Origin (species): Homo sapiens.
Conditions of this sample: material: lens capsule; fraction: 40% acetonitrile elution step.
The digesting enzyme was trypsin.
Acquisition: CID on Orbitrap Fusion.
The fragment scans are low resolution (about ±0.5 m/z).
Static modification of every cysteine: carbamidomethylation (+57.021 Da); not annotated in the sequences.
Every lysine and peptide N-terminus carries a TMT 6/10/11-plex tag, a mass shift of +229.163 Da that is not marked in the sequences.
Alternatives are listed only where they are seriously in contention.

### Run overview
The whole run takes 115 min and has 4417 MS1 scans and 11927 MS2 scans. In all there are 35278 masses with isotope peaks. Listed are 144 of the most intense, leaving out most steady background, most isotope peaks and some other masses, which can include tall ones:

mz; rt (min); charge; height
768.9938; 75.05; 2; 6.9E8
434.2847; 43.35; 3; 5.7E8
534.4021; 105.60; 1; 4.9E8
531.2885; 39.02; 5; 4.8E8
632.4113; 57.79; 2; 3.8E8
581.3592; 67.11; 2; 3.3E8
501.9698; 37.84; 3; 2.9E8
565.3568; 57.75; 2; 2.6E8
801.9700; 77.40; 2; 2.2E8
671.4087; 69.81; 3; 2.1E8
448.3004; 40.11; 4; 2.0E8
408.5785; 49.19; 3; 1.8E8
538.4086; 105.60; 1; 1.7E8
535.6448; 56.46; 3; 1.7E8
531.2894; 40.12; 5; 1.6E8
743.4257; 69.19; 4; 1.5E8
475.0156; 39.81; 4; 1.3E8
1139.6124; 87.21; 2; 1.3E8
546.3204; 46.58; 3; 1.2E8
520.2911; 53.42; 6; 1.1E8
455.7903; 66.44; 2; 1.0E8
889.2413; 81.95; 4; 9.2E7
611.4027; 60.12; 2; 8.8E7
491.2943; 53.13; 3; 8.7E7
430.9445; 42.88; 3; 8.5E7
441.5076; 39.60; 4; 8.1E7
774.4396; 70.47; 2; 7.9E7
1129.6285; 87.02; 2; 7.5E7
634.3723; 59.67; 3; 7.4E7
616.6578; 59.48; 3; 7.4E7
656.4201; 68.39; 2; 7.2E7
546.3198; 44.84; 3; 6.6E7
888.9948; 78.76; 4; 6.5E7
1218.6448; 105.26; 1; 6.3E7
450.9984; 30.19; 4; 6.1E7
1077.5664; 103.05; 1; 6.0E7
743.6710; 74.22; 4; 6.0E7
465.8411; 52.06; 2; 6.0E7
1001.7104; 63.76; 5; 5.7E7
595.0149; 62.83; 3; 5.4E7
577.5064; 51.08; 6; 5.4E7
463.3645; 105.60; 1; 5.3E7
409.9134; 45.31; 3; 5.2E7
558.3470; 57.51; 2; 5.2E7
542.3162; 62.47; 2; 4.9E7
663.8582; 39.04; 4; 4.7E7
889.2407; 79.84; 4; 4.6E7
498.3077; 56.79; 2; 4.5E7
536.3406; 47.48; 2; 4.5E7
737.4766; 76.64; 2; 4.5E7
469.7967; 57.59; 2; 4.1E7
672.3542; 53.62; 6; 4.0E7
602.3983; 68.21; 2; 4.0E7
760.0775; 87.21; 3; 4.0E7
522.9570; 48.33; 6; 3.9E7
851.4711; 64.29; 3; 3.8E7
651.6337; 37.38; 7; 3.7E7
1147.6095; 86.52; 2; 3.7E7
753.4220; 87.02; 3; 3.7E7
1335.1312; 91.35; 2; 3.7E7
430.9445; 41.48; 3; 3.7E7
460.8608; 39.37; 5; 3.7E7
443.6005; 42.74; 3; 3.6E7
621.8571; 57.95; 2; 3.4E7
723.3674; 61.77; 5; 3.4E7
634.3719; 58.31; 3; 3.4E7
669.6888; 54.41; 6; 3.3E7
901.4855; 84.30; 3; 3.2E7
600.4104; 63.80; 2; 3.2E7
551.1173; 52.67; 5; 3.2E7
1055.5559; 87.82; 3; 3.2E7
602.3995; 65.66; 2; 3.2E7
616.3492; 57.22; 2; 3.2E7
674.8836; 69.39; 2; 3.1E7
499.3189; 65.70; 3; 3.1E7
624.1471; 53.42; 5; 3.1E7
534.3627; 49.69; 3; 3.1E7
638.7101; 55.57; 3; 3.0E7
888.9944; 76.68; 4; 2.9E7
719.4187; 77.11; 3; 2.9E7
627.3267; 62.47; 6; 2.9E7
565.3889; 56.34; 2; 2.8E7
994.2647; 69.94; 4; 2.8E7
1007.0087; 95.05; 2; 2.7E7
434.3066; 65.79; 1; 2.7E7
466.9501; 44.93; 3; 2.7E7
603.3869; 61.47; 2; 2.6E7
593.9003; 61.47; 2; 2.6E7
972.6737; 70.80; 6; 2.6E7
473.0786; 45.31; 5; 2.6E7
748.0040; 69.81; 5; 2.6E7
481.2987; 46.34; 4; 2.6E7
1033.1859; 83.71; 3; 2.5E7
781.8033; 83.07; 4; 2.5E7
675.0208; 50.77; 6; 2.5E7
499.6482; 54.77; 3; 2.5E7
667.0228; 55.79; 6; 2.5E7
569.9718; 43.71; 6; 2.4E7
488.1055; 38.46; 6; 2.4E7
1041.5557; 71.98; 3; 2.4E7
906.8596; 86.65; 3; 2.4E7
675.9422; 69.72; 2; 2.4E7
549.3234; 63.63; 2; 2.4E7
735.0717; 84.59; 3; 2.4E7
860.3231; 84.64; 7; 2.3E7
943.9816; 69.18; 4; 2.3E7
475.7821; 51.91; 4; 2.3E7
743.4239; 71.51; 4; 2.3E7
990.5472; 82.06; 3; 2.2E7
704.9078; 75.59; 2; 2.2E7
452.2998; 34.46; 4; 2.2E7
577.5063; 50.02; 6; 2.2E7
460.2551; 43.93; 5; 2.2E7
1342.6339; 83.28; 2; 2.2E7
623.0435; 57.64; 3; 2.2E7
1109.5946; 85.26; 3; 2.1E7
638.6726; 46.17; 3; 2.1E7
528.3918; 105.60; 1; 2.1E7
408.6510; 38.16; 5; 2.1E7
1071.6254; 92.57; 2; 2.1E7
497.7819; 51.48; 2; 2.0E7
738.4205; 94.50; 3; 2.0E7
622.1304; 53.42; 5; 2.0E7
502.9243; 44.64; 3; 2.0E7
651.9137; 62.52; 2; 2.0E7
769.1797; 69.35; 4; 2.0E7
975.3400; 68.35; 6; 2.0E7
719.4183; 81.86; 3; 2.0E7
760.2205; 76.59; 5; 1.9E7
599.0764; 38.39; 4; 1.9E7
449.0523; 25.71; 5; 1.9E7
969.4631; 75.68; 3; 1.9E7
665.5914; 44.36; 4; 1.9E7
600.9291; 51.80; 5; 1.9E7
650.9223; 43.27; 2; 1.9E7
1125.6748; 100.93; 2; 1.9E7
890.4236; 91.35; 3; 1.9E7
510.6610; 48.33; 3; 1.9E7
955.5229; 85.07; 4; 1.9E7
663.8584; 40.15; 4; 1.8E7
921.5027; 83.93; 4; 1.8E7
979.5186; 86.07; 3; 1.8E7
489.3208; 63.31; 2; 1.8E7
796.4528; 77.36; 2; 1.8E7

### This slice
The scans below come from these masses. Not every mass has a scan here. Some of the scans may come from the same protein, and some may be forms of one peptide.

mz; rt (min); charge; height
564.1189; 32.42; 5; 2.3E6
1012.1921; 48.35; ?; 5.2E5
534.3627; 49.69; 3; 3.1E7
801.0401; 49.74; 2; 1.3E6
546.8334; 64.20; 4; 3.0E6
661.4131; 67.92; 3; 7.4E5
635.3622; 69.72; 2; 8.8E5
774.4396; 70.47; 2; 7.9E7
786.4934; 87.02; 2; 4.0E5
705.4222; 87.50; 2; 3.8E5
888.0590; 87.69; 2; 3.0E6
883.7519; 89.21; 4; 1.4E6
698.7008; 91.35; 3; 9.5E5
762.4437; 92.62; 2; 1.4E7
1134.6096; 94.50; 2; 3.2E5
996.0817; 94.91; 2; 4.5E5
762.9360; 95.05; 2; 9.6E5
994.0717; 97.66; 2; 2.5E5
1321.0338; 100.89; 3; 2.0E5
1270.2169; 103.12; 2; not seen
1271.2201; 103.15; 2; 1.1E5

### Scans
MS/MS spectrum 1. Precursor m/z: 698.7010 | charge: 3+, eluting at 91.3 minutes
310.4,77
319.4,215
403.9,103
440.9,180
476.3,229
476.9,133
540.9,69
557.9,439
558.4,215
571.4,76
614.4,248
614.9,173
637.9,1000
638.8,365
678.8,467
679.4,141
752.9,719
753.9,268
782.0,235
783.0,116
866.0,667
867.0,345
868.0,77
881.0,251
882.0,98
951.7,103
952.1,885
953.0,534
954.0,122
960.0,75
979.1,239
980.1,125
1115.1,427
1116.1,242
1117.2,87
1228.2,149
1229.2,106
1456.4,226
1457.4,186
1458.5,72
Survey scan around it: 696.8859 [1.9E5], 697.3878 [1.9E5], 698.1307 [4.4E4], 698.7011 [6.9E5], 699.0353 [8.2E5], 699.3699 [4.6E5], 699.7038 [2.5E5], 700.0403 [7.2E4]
Leading candidate: FEEFVAYLIDPHTQR
Confidence: confident, 99%
Source protein: Carbohydrate sulfotransferase 11 (CHST11, Q9NPF2)
Fragment assignments: y3 (403.9); y4 (540.9); y5 (637.9); y5++ (319.4); y6 (752.9); y7 (866.0); y8 (979.1); y9++ (571.4); b4 (782.0); b5 (881.0); b5++ (440.9); b6 (952.1); b6++ (476.3); b7 (1115.1); b7++ (557.9); b8 (1228.2); b8++ (614.4); b10 (1456.4); y5-H2O++ (310.4); b14-NH3++ or b14-H2O++ (951.7); y5 isotope (638.8); y6 isotope (753.9); b4 isotope (783.0); y7 isotope (867.0); b5 isotope (882.0); b6 isotope (953.0); y8 isotope (980.1); b7 isotope (1116.1); b8 isotope (1229.2); b10 isotope (1457.4)

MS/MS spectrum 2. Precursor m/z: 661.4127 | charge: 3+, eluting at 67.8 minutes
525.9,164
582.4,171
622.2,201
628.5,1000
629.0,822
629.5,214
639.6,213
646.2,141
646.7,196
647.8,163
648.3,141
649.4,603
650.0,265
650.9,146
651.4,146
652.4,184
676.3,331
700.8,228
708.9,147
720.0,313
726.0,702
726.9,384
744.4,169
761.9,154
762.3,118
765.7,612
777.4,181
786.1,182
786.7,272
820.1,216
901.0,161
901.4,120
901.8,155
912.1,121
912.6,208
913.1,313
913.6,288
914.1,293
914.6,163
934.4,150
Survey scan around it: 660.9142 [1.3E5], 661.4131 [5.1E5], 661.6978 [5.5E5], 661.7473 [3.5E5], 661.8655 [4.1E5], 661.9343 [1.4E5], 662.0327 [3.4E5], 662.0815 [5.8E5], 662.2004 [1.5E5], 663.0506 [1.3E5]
Leading candidate: IAEAATLKPPPFLR
Confidence: fairly confident, 90%
Source protein: Carbohydrate sulfotransferase 6 (CHST6, Q9GZX3) (or a close relative)
Fragment assignments: y5 (629.0); y9++ (649.4); y11++ (720.0); b6 (786.1); b8++ (628.5); y6 or b10++ (726.0)

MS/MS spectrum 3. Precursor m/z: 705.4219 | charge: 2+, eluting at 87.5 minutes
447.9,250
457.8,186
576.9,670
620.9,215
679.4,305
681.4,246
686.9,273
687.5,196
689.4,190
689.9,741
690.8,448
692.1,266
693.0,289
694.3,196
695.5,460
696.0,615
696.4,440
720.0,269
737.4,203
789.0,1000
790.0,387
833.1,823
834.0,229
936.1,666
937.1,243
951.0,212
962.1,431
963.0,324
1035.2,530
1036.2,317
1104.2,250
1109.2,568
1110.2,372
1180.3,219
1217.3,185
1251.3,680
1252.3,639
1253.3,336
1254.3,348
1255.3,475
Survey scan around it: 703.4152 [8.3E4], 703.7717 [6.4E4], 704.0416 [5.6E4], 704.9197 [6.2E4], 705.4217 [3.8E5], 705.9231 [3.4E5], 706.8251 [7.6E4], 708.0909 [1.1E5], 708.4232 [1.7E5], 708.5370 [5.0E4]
Leading candidate: AFELVFVSLR
Confidence: confident, 98%
Source protein: Netrin-3 (NTN3, O00634)
Fragment assignments: y5 (620.9); y6 (720.0); y7 (833.1); y8 (962.1); y9 (1109.2); b2 (447.9); b3 (576.9); b4 (689.9); b5 (789.0); b6 (936.1); b7 (1035.2); b8-H2O (1104.2); b9-H2O (1217.3); parent-H2O++ (696.0); b5 isotope (790.0); y7 isotope (834.0); b6 isotope (937.1); y8 isotope (963.0); b7 isotope (1036.2); y9 isotope (1110.2)

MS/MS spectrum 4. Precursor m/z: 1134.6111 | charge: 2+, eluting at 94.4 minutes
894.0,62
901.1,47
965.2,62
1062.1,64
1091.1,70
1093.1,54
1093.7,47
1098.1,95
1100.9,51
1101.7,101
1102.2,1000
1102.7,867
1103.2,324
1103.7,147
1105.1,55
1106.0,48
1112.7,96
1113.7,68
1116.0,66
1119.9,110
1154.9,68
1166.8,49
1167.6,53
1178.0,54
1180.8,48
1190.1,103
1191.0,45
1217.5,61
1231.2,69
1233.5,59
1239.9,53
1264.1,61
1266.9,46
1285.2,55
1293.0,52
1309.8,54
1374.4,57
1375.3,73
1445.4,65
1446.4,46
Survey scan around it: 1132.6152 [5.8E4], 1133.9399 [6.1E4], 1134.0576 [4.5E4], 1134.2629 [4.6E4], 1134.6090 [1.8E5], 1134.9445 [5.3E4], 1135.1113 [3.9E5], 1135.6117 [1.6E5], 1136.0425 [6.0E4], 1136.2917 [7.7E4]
Leading candidate: FSM(ox)LVAAIQSAGLTETLN(deam)R
Confidence: doubtful, 35%
Could also be: FSM(ox)LVAAIQ(deam)SAGLTETLNR (doubtful, 5%)
These differ only in where the modification sits.
Source protein: Transforming growth factor-beta-induced protein ig-h3 (TGFBI, Q15582), if the peptide is right
Fragment assignments under the best match: y10 (1062.1); y11 (1190.1); y13 (1374.4); y14 (1445.4); b7 (965.2); y11 isotope (1191.0); y14 isotope (1446.4)

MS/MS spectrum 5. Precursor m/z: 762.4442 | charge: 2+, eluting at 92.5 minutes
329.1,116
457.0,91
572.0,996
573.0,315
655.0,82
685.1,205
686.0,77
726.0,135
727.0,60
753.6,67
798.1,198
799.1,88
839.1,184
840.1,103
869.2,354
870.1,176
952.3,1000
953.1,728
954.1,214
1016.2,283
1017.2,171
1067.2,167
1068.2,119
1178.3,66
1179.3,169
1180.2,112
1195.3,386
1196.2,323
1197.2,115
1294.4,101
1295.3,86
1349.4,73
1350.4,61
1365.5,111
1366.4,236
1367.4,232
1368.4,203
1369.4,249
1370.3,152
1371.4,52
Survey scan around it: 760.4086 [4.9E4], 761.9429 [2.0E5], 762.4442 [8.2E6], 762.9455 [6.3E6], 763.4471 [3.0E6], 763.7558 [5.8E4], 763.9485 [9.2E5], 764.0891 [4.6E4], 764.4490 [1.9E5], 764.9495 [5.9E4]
Leading candidate: VQDILAFYLGR
Confidence: confident, 99%
Source protein: C-type lectin domain family 18 member B (CLEC18B, Q6UXF7) (or a close relative)
Fragment assignments: y5 (655.0); y6 (726.0); y7 (839.1); y8 (952.3); y9 (1067.2); y10 (1195.3); b1 (329.1); b2 (457.0); b3 (572.0); b4 (685.1); b5 (798.1); b6 (869.2); b7 (1016.2); b8 (1179.3); b10 (1349.4); y10-NH3 (1178.3); b3 isotope (573.0); b4 isotope (686.0); y6 isotope (727.0); b5 isotope (799.1); y7 isotope (840.1); b6 isotope (870.1); y8 isotope (953.1); b7 isotope (1017.2); y9 isotope (1068.2); b8 isotope (1180.2); y10 isotope (1196.2); b10 isotope (1350.4)

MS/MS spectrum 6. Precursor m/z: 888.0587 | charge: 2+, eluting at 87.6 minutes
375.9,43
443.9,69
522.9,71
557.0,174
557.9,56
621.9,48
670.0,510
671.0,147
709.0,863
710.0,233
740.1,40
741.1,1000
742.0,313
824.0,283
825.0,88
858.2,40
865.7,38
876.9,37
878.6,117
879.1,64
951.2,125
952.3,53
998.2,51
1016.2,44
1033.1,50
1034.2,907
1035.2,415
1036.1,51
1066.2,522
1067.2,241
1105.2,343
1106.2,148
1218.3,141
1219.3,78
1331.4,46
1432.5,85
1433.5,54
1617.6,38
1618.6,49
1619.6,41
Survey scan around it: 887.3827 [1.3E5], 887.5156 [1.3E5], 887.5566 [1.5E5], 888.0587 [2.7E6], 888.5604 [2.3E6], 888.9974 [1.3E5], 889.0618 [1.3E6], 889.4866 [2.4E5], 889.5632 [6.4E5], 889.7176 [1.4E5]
Leading candidate: LTLLAPLN(deam)SVFK
Confidence: confident, 99%
Source protein: Transforming growth factor-beta-induced protein ig-h3 (TGFBI, Q15582)
Fragment assignments: y1 (375.9); y2 (522.9); y3 (621.9); y4 (709.0); y5 (824.0); y7 (1034.2); y8 (1105.2); y9 (1218.3); y10 (1331.4); y11 (1432.5); b2 (443.9); b3 (557.0); b4 (670.0); b5 (741.1); b7 (951.2); b8 (1066.2); y7-H2O (1016.2); parent-H2O++ (878.6); b3 isotope (557.9); b4 isotope (671.0); y4 isotope (710.0); b5 isotope (742.0); y5 isotope (825.0); b7 isotope (952.3); y7 isotope (1035.2); b8 isotope (1067.2); y8 isotope (1106.2); y9 isotope (1219.3); y11 isotope (1433.5)

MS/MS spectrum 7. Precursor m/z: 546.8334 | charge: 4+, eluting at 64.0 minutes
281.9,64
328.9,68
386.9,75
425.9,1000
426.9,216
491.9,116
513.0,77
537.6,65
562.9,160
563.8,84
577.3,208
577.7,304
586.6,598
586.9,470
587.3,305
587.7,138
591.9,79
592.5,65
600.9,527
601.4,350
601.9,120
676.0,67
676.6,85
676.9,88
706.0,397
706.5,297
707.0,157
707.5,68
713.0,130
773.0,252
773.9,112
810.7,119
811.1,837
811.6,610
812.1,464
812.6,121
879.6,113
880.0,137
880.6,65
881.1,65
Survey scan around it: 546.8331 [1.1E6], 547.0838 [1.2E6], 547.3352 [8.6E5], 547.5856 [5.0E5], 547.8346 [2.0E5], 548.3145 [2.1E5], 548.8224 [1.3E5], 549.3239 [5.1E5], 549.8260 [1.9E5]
Leading candidate: GILAEMKPLPLHPPGR
Confidence: confident, 99%
Source protein: Carbohydrate sulfotransferase 14 (CHST14, Q8NCH0)
Fragment assignments: y3 (328.9); y4 (425.9); y5 (562.9); y5++ (281.9); y6 (676.0); y7 (773.0); y7++ (386.9); y9++ (491.9); b3 (513.0); b5 (713.0); b7++ (600.9); b9++ (706.0); b11++ (811.1); b12++ (880.0); b12+++ (586.9); y4 isotope (426.9); y7 isotope (773.9)

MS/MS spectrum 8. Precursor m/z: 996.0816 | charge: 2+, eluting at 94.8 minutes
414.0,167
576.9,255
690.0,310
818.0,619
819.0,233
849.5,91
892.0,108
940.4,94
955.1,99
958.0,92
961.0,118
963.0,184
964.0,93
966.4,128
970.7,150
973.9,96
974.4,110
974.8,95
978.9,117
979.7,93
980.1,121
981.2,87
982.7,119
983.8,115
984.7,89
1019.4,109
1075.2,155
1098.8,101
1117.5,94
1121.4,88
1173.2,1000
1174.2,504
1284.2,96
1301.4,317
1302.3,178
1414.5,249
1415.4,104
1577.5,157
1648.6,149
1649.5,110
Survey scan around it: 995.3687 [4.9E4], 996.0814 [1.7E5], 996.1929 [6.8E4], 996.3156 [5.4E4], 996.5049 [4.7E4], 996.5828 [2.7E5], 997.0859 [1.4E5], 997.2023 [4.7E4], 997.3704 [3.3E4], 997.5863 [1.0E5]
Leading candidate: LAYLQPALFSGLAELR
Confidence: fairly confident, 90%
Source protein: Insulin-like growth factor-binding protein complex acid labile subunit (IGFALS, P35858)
Fragment assignments: y11 (1173.2); y12 (1301.4); y13 (1414.5); y14 (1577.5); y15 (1648.6); b2 (414.0); b3 (576.9); b4 (690.0); b5 (818.0); b5 isotope (819.0); y11 isotope (1174.2); y12 isotope (1302.3); y13 isotope (1415.4); y15 isotope (1649.5)

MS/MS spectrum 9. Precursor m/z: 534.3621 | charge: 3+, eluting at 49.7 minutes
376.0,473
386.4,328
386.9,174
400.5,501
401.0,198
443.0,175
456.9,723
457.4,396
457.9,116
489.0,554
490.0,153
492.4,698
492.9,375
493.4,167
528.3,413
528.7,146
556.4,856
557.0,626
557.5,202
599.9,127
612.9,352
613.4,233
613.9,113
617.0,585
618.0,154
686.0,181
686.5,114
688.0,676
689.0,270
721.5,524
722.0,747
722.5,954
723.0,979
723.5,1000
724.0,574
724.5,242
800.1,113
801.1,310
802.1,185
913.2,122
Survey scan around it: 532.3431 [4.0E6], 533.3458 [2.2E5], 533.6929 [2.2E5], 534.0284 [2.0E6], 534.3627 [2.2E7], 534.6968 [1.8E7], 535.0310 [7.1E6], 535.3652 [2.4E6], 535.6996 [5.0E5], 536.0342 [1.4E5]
Leading candidate: KGGVLAQIK
Confidence: fairly confident, 95%
Source protein: C-type lectin domain family 18 member B (CLEC18B, Q6UXF7) (or a close relative)
Fragment assignments: y1 (376.0); y2 (489.0); y3 (617.0); y4 (688.0); y5 (801.1); b4 (800.1); b4++ (400.5); b5 (913.2); b5++ (456.9); b6++ (492.4); b7++ (556.4); b8++ (612.9); parent-H2O+++ (528.3); y2 isotope (490.0); y3 isotope (618.0); y4 isotope (689.0); y5 isotope (802.1)

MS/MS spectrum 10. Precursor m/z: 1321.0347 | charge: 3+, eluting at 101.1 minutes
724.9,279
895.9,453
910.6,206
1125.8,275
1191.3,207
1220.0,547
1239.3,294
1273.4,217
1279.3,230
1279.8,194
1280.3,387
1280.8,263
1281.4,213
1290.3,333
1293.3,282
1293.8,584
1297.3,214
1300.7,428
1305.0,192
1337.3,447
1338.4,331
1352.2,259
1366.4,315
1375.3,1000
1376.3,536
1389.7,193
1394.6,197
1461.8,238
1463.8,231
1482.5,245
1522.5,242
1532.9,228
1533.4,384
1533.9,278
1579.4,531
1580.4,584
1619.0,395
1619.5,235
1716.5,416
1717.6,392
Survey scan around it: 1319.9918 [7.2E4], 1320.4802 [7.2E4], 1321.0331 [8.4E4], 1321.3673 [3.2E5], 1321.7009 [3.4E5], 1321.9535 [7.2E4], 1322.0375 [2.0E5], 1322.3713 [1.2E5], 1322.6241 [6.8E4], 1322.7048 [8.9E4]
Leading candidate: IFYQDSVGVVGSPEIVVLLHGFPTSSYDWYK
Confidence: fairly confident, 90%
Source protein: Mesoderm-specific transcript homolog protein (MEST, Q5EB52)
Fragment assignments: y3 (724.9); y9 (1375.3); y10 (1522.5); y11 (1579.4); y12 (1716.5); y26++ (1533.4); b10 (1337.3); b11 (1394.6); b15++ (910.6); b20++ (1191.3); b21++ (1220.0); b22++ (1293.8); b28++ (1619.0); b10 isotope (1338.4); y9 isotope (1376.3); y11 isotope (1580.4); y12 isotope (1717.6)

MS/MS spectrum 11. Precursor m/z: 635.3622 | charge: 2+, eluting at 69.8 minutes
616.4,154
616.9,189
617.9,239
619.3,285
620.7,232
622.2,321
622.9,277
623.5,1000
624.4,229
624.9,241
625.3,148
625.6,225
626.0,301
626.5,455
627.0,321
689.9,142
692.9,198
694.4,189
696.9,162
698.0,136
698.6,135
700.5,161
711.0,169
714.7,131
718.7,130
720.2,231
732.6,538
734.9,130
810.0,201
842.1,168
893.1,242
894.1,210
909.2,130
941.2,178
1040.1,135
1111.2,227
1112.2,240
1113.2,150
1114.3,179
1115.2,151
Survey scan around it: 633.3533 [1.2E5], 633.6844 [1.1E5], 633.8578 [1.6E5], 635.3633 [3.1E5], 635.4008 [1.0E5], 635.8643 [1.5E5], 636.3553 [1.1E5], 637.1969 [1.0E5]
Leading candidate: FSIIGFSNR
Confidence: tentative, 45%
Source protein: Inter-alpha-trypsin inhibitor heavy chain H5 (ITIH5, Q86UX2), if the peptide is right
Fragment assignments: y6 (692.9); y8 (893.1); b4 (689.9); parent-H2O++ (626.0); parent-NH3++ (627.0)

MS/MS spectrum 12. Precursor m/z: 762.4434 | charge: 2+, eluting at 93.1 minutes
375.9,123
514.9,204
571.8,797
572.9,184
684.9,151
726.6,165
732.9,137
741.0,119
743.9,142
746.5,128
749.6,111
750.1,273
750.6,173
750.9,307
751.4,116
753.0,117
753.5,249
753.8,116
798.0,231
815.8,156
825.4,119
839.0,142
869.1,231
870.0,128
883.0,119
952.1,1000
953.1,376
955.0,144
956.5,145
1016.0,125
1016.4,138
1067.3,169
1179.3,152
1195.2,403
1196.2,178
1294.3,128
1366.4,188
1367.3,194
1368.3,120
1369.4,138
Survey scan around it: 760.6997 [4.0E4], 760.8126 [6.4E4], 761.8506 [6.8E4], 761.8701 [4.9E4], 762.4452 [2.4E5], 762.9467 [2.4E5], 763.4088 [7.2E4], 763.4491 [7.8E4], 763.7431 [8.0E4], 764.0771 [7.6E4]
Same precursor as scan 5. The peaks in common include that scan's b5, b6, b7, b8, y7, y8, y9 and y10.
Leading candidate: VQDILAFYLGR
Confidence: confident, 99%
Source protein: C-type lectin domain family 18 member B (CLEC18B, Q6UXF7) (or a close relative)
Fragment assignments: y7 (839.0); y8 (952.1); y9 (1067.3); y10 (1195.2); b3 (571.8); b4 (684.9); b5 (798.0); b6 (869.1); b7 (1016.4); b8 (1179.3); parent-H2O++ (753.0); b3 isotope (572.9); b6 isotope (870.0); y8 isotope (953.1); y10 isotope (1196.2)

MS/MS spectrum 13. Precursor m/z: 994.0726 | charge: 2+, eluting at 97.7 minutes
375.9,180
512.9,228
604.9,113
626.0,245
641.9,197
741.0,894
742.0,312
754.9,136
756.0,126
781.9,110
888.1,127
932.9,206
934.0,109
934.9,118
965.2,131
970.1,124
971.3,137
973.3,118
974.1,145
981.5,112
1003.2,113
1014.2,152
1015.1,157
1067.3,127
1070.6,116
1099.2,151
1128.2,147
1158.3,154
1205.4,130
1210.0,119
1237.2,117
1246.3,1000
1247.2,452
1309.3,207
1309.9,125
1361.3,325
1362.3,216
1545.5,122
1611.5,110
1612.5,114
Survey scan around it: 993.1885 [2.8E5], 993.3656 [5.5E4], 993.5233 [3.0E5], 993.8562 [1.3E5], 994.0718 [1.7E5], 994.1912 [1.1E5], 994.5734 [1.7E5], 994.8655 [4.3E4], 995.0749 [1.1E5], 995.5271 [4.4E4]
Leading candidate: VIALDFLGFGFSDK
Confidence: fairly confident, 95%
Source protein: Mesoderm-specific transcript homolog protein (MEST, Q5EB52)
Fragment assignments: y1 (375.9); y5 (781.9); y8 (1099.2); y9 (1246.3); y10 (1361.3); y12 (1545.5); b3 (512.9); b4 (626.0); b5 (741.0); b6 (888.1); b9 (1205.4); b13 (1611.5); b5 isotope (742.0); y9 isotope (1247.2); y10 isotope (1362.3); b13 isotope (1612.5)

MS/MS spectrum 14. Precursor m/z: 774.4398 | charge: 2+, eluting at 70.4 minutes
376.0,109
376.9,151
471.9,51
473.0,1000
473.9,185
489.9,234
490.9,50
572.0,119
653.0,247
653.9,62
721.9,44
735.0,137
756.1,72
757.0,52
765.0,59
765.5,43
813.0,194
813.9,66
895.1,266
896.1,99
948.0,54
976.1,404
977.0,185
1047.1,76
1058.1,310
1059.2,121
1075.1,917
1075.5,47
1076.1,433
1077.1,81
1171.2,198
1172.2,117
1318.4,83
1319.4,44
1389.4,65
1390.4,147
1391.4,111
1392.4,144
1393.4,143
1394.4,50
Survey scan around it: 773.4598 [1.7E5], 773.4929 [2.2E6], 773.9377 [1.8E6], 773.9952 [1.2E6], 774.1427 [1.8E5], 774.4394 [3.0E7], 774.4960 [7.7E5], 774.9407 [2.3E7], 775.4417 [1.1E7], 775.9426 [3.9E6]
Leading candidate: FLYCYVPK
Confidence: confident, 99%
Source protein: Carbohydrate sulfotransferase 14 (CHST14, Q8NCH0)
Fragment assignments: y1 (376.0); y2 (473.0); y3 (572.0); y4 (735.0); y5 (895.1); y6 (1058.1); y7 (1171.2); b1 (376.9); b2 (489.9); b3 (653.0); b4 (813.0); b5 (976.1); b6 (1075.1); b7 (1172.2); b2-H2O (471.9); a5 (948.0); a6 (1047.1); parent-H2O++ (765.0); y2 isotope (473.9); b2 isotope (490.9); b3 isotope (653.9); b4 isotope (813.9); y5 isotope (896.1); b5 isotope (977.0); y6 isotope (1059.2)

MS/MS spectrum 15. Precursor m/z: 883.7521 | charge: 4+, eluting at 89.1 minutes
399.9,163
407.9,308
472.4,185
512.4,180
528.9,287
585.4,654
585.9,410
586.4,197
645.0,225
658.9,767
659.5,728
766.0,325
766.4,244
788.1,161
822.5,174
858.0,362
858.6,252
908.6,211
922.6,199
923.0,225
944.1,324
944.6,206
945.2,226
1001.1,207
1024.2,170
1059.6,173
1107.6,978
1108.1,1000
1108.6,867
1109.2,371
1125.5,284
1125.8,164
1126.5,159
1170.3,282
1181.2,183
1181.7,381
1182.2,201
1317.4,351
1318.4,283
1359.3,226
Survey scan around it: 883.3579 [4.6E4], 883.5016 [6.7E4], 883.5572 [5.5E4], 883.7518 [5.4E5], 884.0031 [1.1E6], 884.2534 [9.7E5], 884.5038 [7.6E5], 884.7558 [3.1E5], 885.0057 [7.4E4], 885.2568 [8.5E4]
Leading candidate: LKDELLFPSWEALFSGSEGPLKPGAR
Confidence: fairly confident, 90%
Source protein: Collagen alpha-1(XVIII) chain (COL18A1, P39060)
Fragment assignments: y13++ (766.4); y15++ (858.6); y16++ (923.0); y18++ (1059.6); y19++ (1108.1); y20++ (1181.7); y23++ (1359.3); b4 (944.6); b6++ (585.9); b7++ (659.5); b13++ (1001.1); b17-H2O++ (1181.2)

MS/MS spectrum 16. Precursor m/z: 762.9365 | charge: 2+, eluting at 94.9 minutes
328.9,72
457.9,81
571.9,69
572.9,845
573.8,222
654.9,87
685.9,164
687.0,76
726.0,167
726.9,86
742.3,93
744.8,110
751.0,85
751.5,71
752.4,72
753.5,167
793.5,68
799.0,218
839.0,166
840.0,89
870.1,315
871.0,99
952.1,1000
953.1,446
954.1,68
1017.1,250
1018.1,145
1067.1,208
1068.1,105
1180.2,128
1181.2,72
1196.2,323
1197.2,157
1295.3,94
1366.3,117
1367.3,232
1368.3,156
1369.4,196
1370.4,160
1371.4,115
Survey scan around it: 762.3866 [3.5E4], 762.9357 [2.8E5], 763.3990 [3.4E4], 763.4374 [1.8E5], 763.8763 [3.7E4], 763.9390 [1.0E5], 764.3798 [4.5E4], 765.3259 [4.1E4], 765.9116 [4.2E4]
Against scan 5, the neutral mass is about 0.98 Da heavier. Shared peaks include scan 5's b1, y5, y6, y7, y8 and y9.
Leading candidate: VQ(deam)DILAFYLGR
Confidence: confident, 99%
Source protein: C-type lectin domain family 18 member B (CLEC18B, Q6UXF7) (or a close relative)
Fragment assignments: y5 (654.9); y6 (726.0); y7 (839.0); y8 (952.1); y9 (1067.1); y10 (1196.2); b1 (328.9); b2 (457.9); b3 (572.9); b4 (685.9); b5 (799.0); b6 (870.1); b7 (1017.1); b8 (1180.2); parent-H2O++ (753.5); b3 isotope (573.8); b4 isotope (687.0); y6 isotope (726.9); y7 isotope (840.0); b6 isotope (871.0); y8 isotope (953.1); b7 isotope (1018.1); y9 isotope (1068.1); b8 isotope (1181.2); y10 isotope (1197.2)

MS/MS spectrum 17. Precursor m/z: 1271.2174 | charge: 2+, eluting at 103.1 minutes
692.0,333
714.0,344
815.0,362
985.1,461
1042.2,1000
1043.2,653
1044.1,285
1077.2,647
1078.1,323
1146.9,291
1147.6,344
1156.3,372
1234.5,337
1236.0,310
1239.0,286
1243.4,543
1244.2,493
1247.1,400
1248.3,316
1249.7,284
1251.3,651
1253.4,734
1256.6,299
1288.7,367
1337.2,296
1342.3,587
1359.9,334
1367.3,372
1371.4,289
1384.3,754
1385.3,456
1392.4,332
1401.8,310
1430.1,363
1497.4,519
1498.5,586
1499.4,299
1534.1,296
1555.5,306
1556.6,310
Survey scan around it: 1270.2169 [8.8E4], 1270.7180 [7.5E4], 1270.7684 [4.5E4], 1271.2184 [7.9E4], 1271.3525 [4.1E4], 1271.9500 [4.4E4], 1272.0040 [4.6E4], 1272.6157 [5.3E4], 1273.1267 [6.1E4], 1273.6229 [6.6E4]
Leading candidate: ISFDEYWTLIGGITGPIAK with an M+2 precursor
Confidence: doubtful, 35%
Source protein: Protein S100-A16 (S100A16, Q96FQ6), if the peptide is right
Fragment assignments: y5 (714.0); y6 (815.0); y8 (985.1); y9 (1042.2); y13 (1555.5); b4 (692.0); b9 (1384.3); b10 (1497.4); y9 isotope (1043.2); b9 isotope (1385.3); b10 isotope (1498.5); y13 isotope (1556.6)

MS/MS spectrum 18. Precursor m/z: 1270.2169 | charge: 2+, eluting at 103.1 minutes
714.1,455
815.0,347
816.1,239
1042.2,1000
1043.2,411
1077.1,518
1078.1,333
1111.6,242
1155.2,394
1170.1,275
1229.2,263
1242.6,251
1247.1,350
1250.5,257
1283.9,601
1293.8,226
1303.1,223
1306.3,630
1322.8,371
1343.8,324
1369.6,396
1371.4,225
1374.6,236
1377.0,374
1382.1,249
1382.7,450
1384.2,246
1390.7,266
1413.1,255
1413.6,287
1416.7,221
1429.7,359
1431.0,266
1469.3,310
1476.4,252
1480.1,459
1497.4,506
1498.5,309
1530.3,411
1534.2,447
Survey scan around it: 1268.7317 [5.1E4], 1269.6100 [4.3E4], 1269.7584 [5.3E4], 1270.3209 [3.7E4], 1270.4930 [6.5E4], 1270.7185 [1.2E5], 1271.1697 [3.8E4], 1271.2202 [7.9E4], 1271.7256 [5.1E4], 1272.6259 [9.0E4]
Leading candidate: ISFDEYWTLIGGITGPIAK
Confidence: fairly confident, 90%
Source protein: Protein S100-A16 (S100A16, Q96FQ6)
Fragment assignments: y5 (714.1); y6 (815.0); y9 (1042.2); y10 (1155.2); y12 (1369.6); b7 (1170.1); b9 (1384.2); b10 (1497.4); y11-H2O (1250.5); y9 isotope (1043.2); b10 isotope (1498.5)

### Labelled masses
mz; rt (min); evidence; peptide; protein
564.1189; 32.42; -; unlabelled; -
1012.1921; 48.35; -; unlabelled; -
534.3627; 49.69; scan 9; KGGVLAQIK; CLEC18B (or a close relative)
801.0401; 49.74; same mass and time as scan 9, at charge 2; KGGVLAQIK; CLEC18B (or a close relative)
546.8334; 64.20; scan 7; GILAEMKPLPLHPPGR; CHST14
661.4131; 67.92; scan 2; IAEAATLKPPPFLR; CHST6 (or a close relative)
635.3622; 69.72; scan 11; FSIIGFSNR (only a guess); ITIH5, if the peptide is right
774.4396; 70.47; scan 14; FLYCYVPK; CHST14
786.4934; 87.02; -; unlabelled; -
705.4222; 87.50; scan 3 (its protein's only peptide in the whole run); AFELVFVSLR; NTN3 (rests on one peptide)
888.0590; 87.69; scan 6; LTLLAPLN(deam)SVFK; TGFBI
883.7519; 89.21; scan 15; LKDELLFPSWEALFSGSEGPLKPGAR; COL18A1
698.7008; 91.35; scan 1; FEEFVAYLIDPHTQR; CHST11
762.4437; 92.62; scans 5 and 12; VQDILAFYLGR; CLEC18B (or a close relative)
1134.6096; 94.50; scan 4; FSM(ox)LVAAIQSAGLTETLN(deam)R (only a guess); TGFBI, if the peptide is right
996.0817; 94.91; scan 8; LAYLQPALFSGLAELR; IGFALS
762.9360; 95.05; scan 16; VQ(deam)DILAFYLGR; CLEC18B (or a close relative)
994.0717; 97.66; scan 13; VIALDFLGFGFSDK; MEST
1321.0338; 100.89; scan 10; IFYQDSVGVVGSPEIVVLLHGFPTSSYDWYK; MEST
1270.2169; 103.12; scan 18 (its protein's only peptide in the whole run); ISFDEYWTLIGGITGPIAK; S100A16 (rests on one peptide)
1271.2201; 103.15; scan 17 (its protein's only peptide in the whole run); ISFDEYWTLIGGITGPIAK with an M+2 precursor (only a guess); S100A16, if the peptide is right (rests on one peptide)

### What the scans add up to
- Scans 5, 9, 12 and 16: 2 peptides of C-type lectin domain family 18 member B (CLEC18B, Q6UXF7). These scans cover residues 330-338 and 342-352 of its 455 residues. Each could also come from a close relative.
- Scans 7 and 14: 2 peptides of Carbohydrate sulfotransferase 14 (CHST14, Q8NCH0). These scans cover residues 63-78 and 149-156 of its 376 residues.
- Scans 10 and 13: 2 peptides of Mesoderm-specific transcript homolog protein (MEST, Q5EB52). These scans cover residues 57-87 and 99-112 of its 335 residues.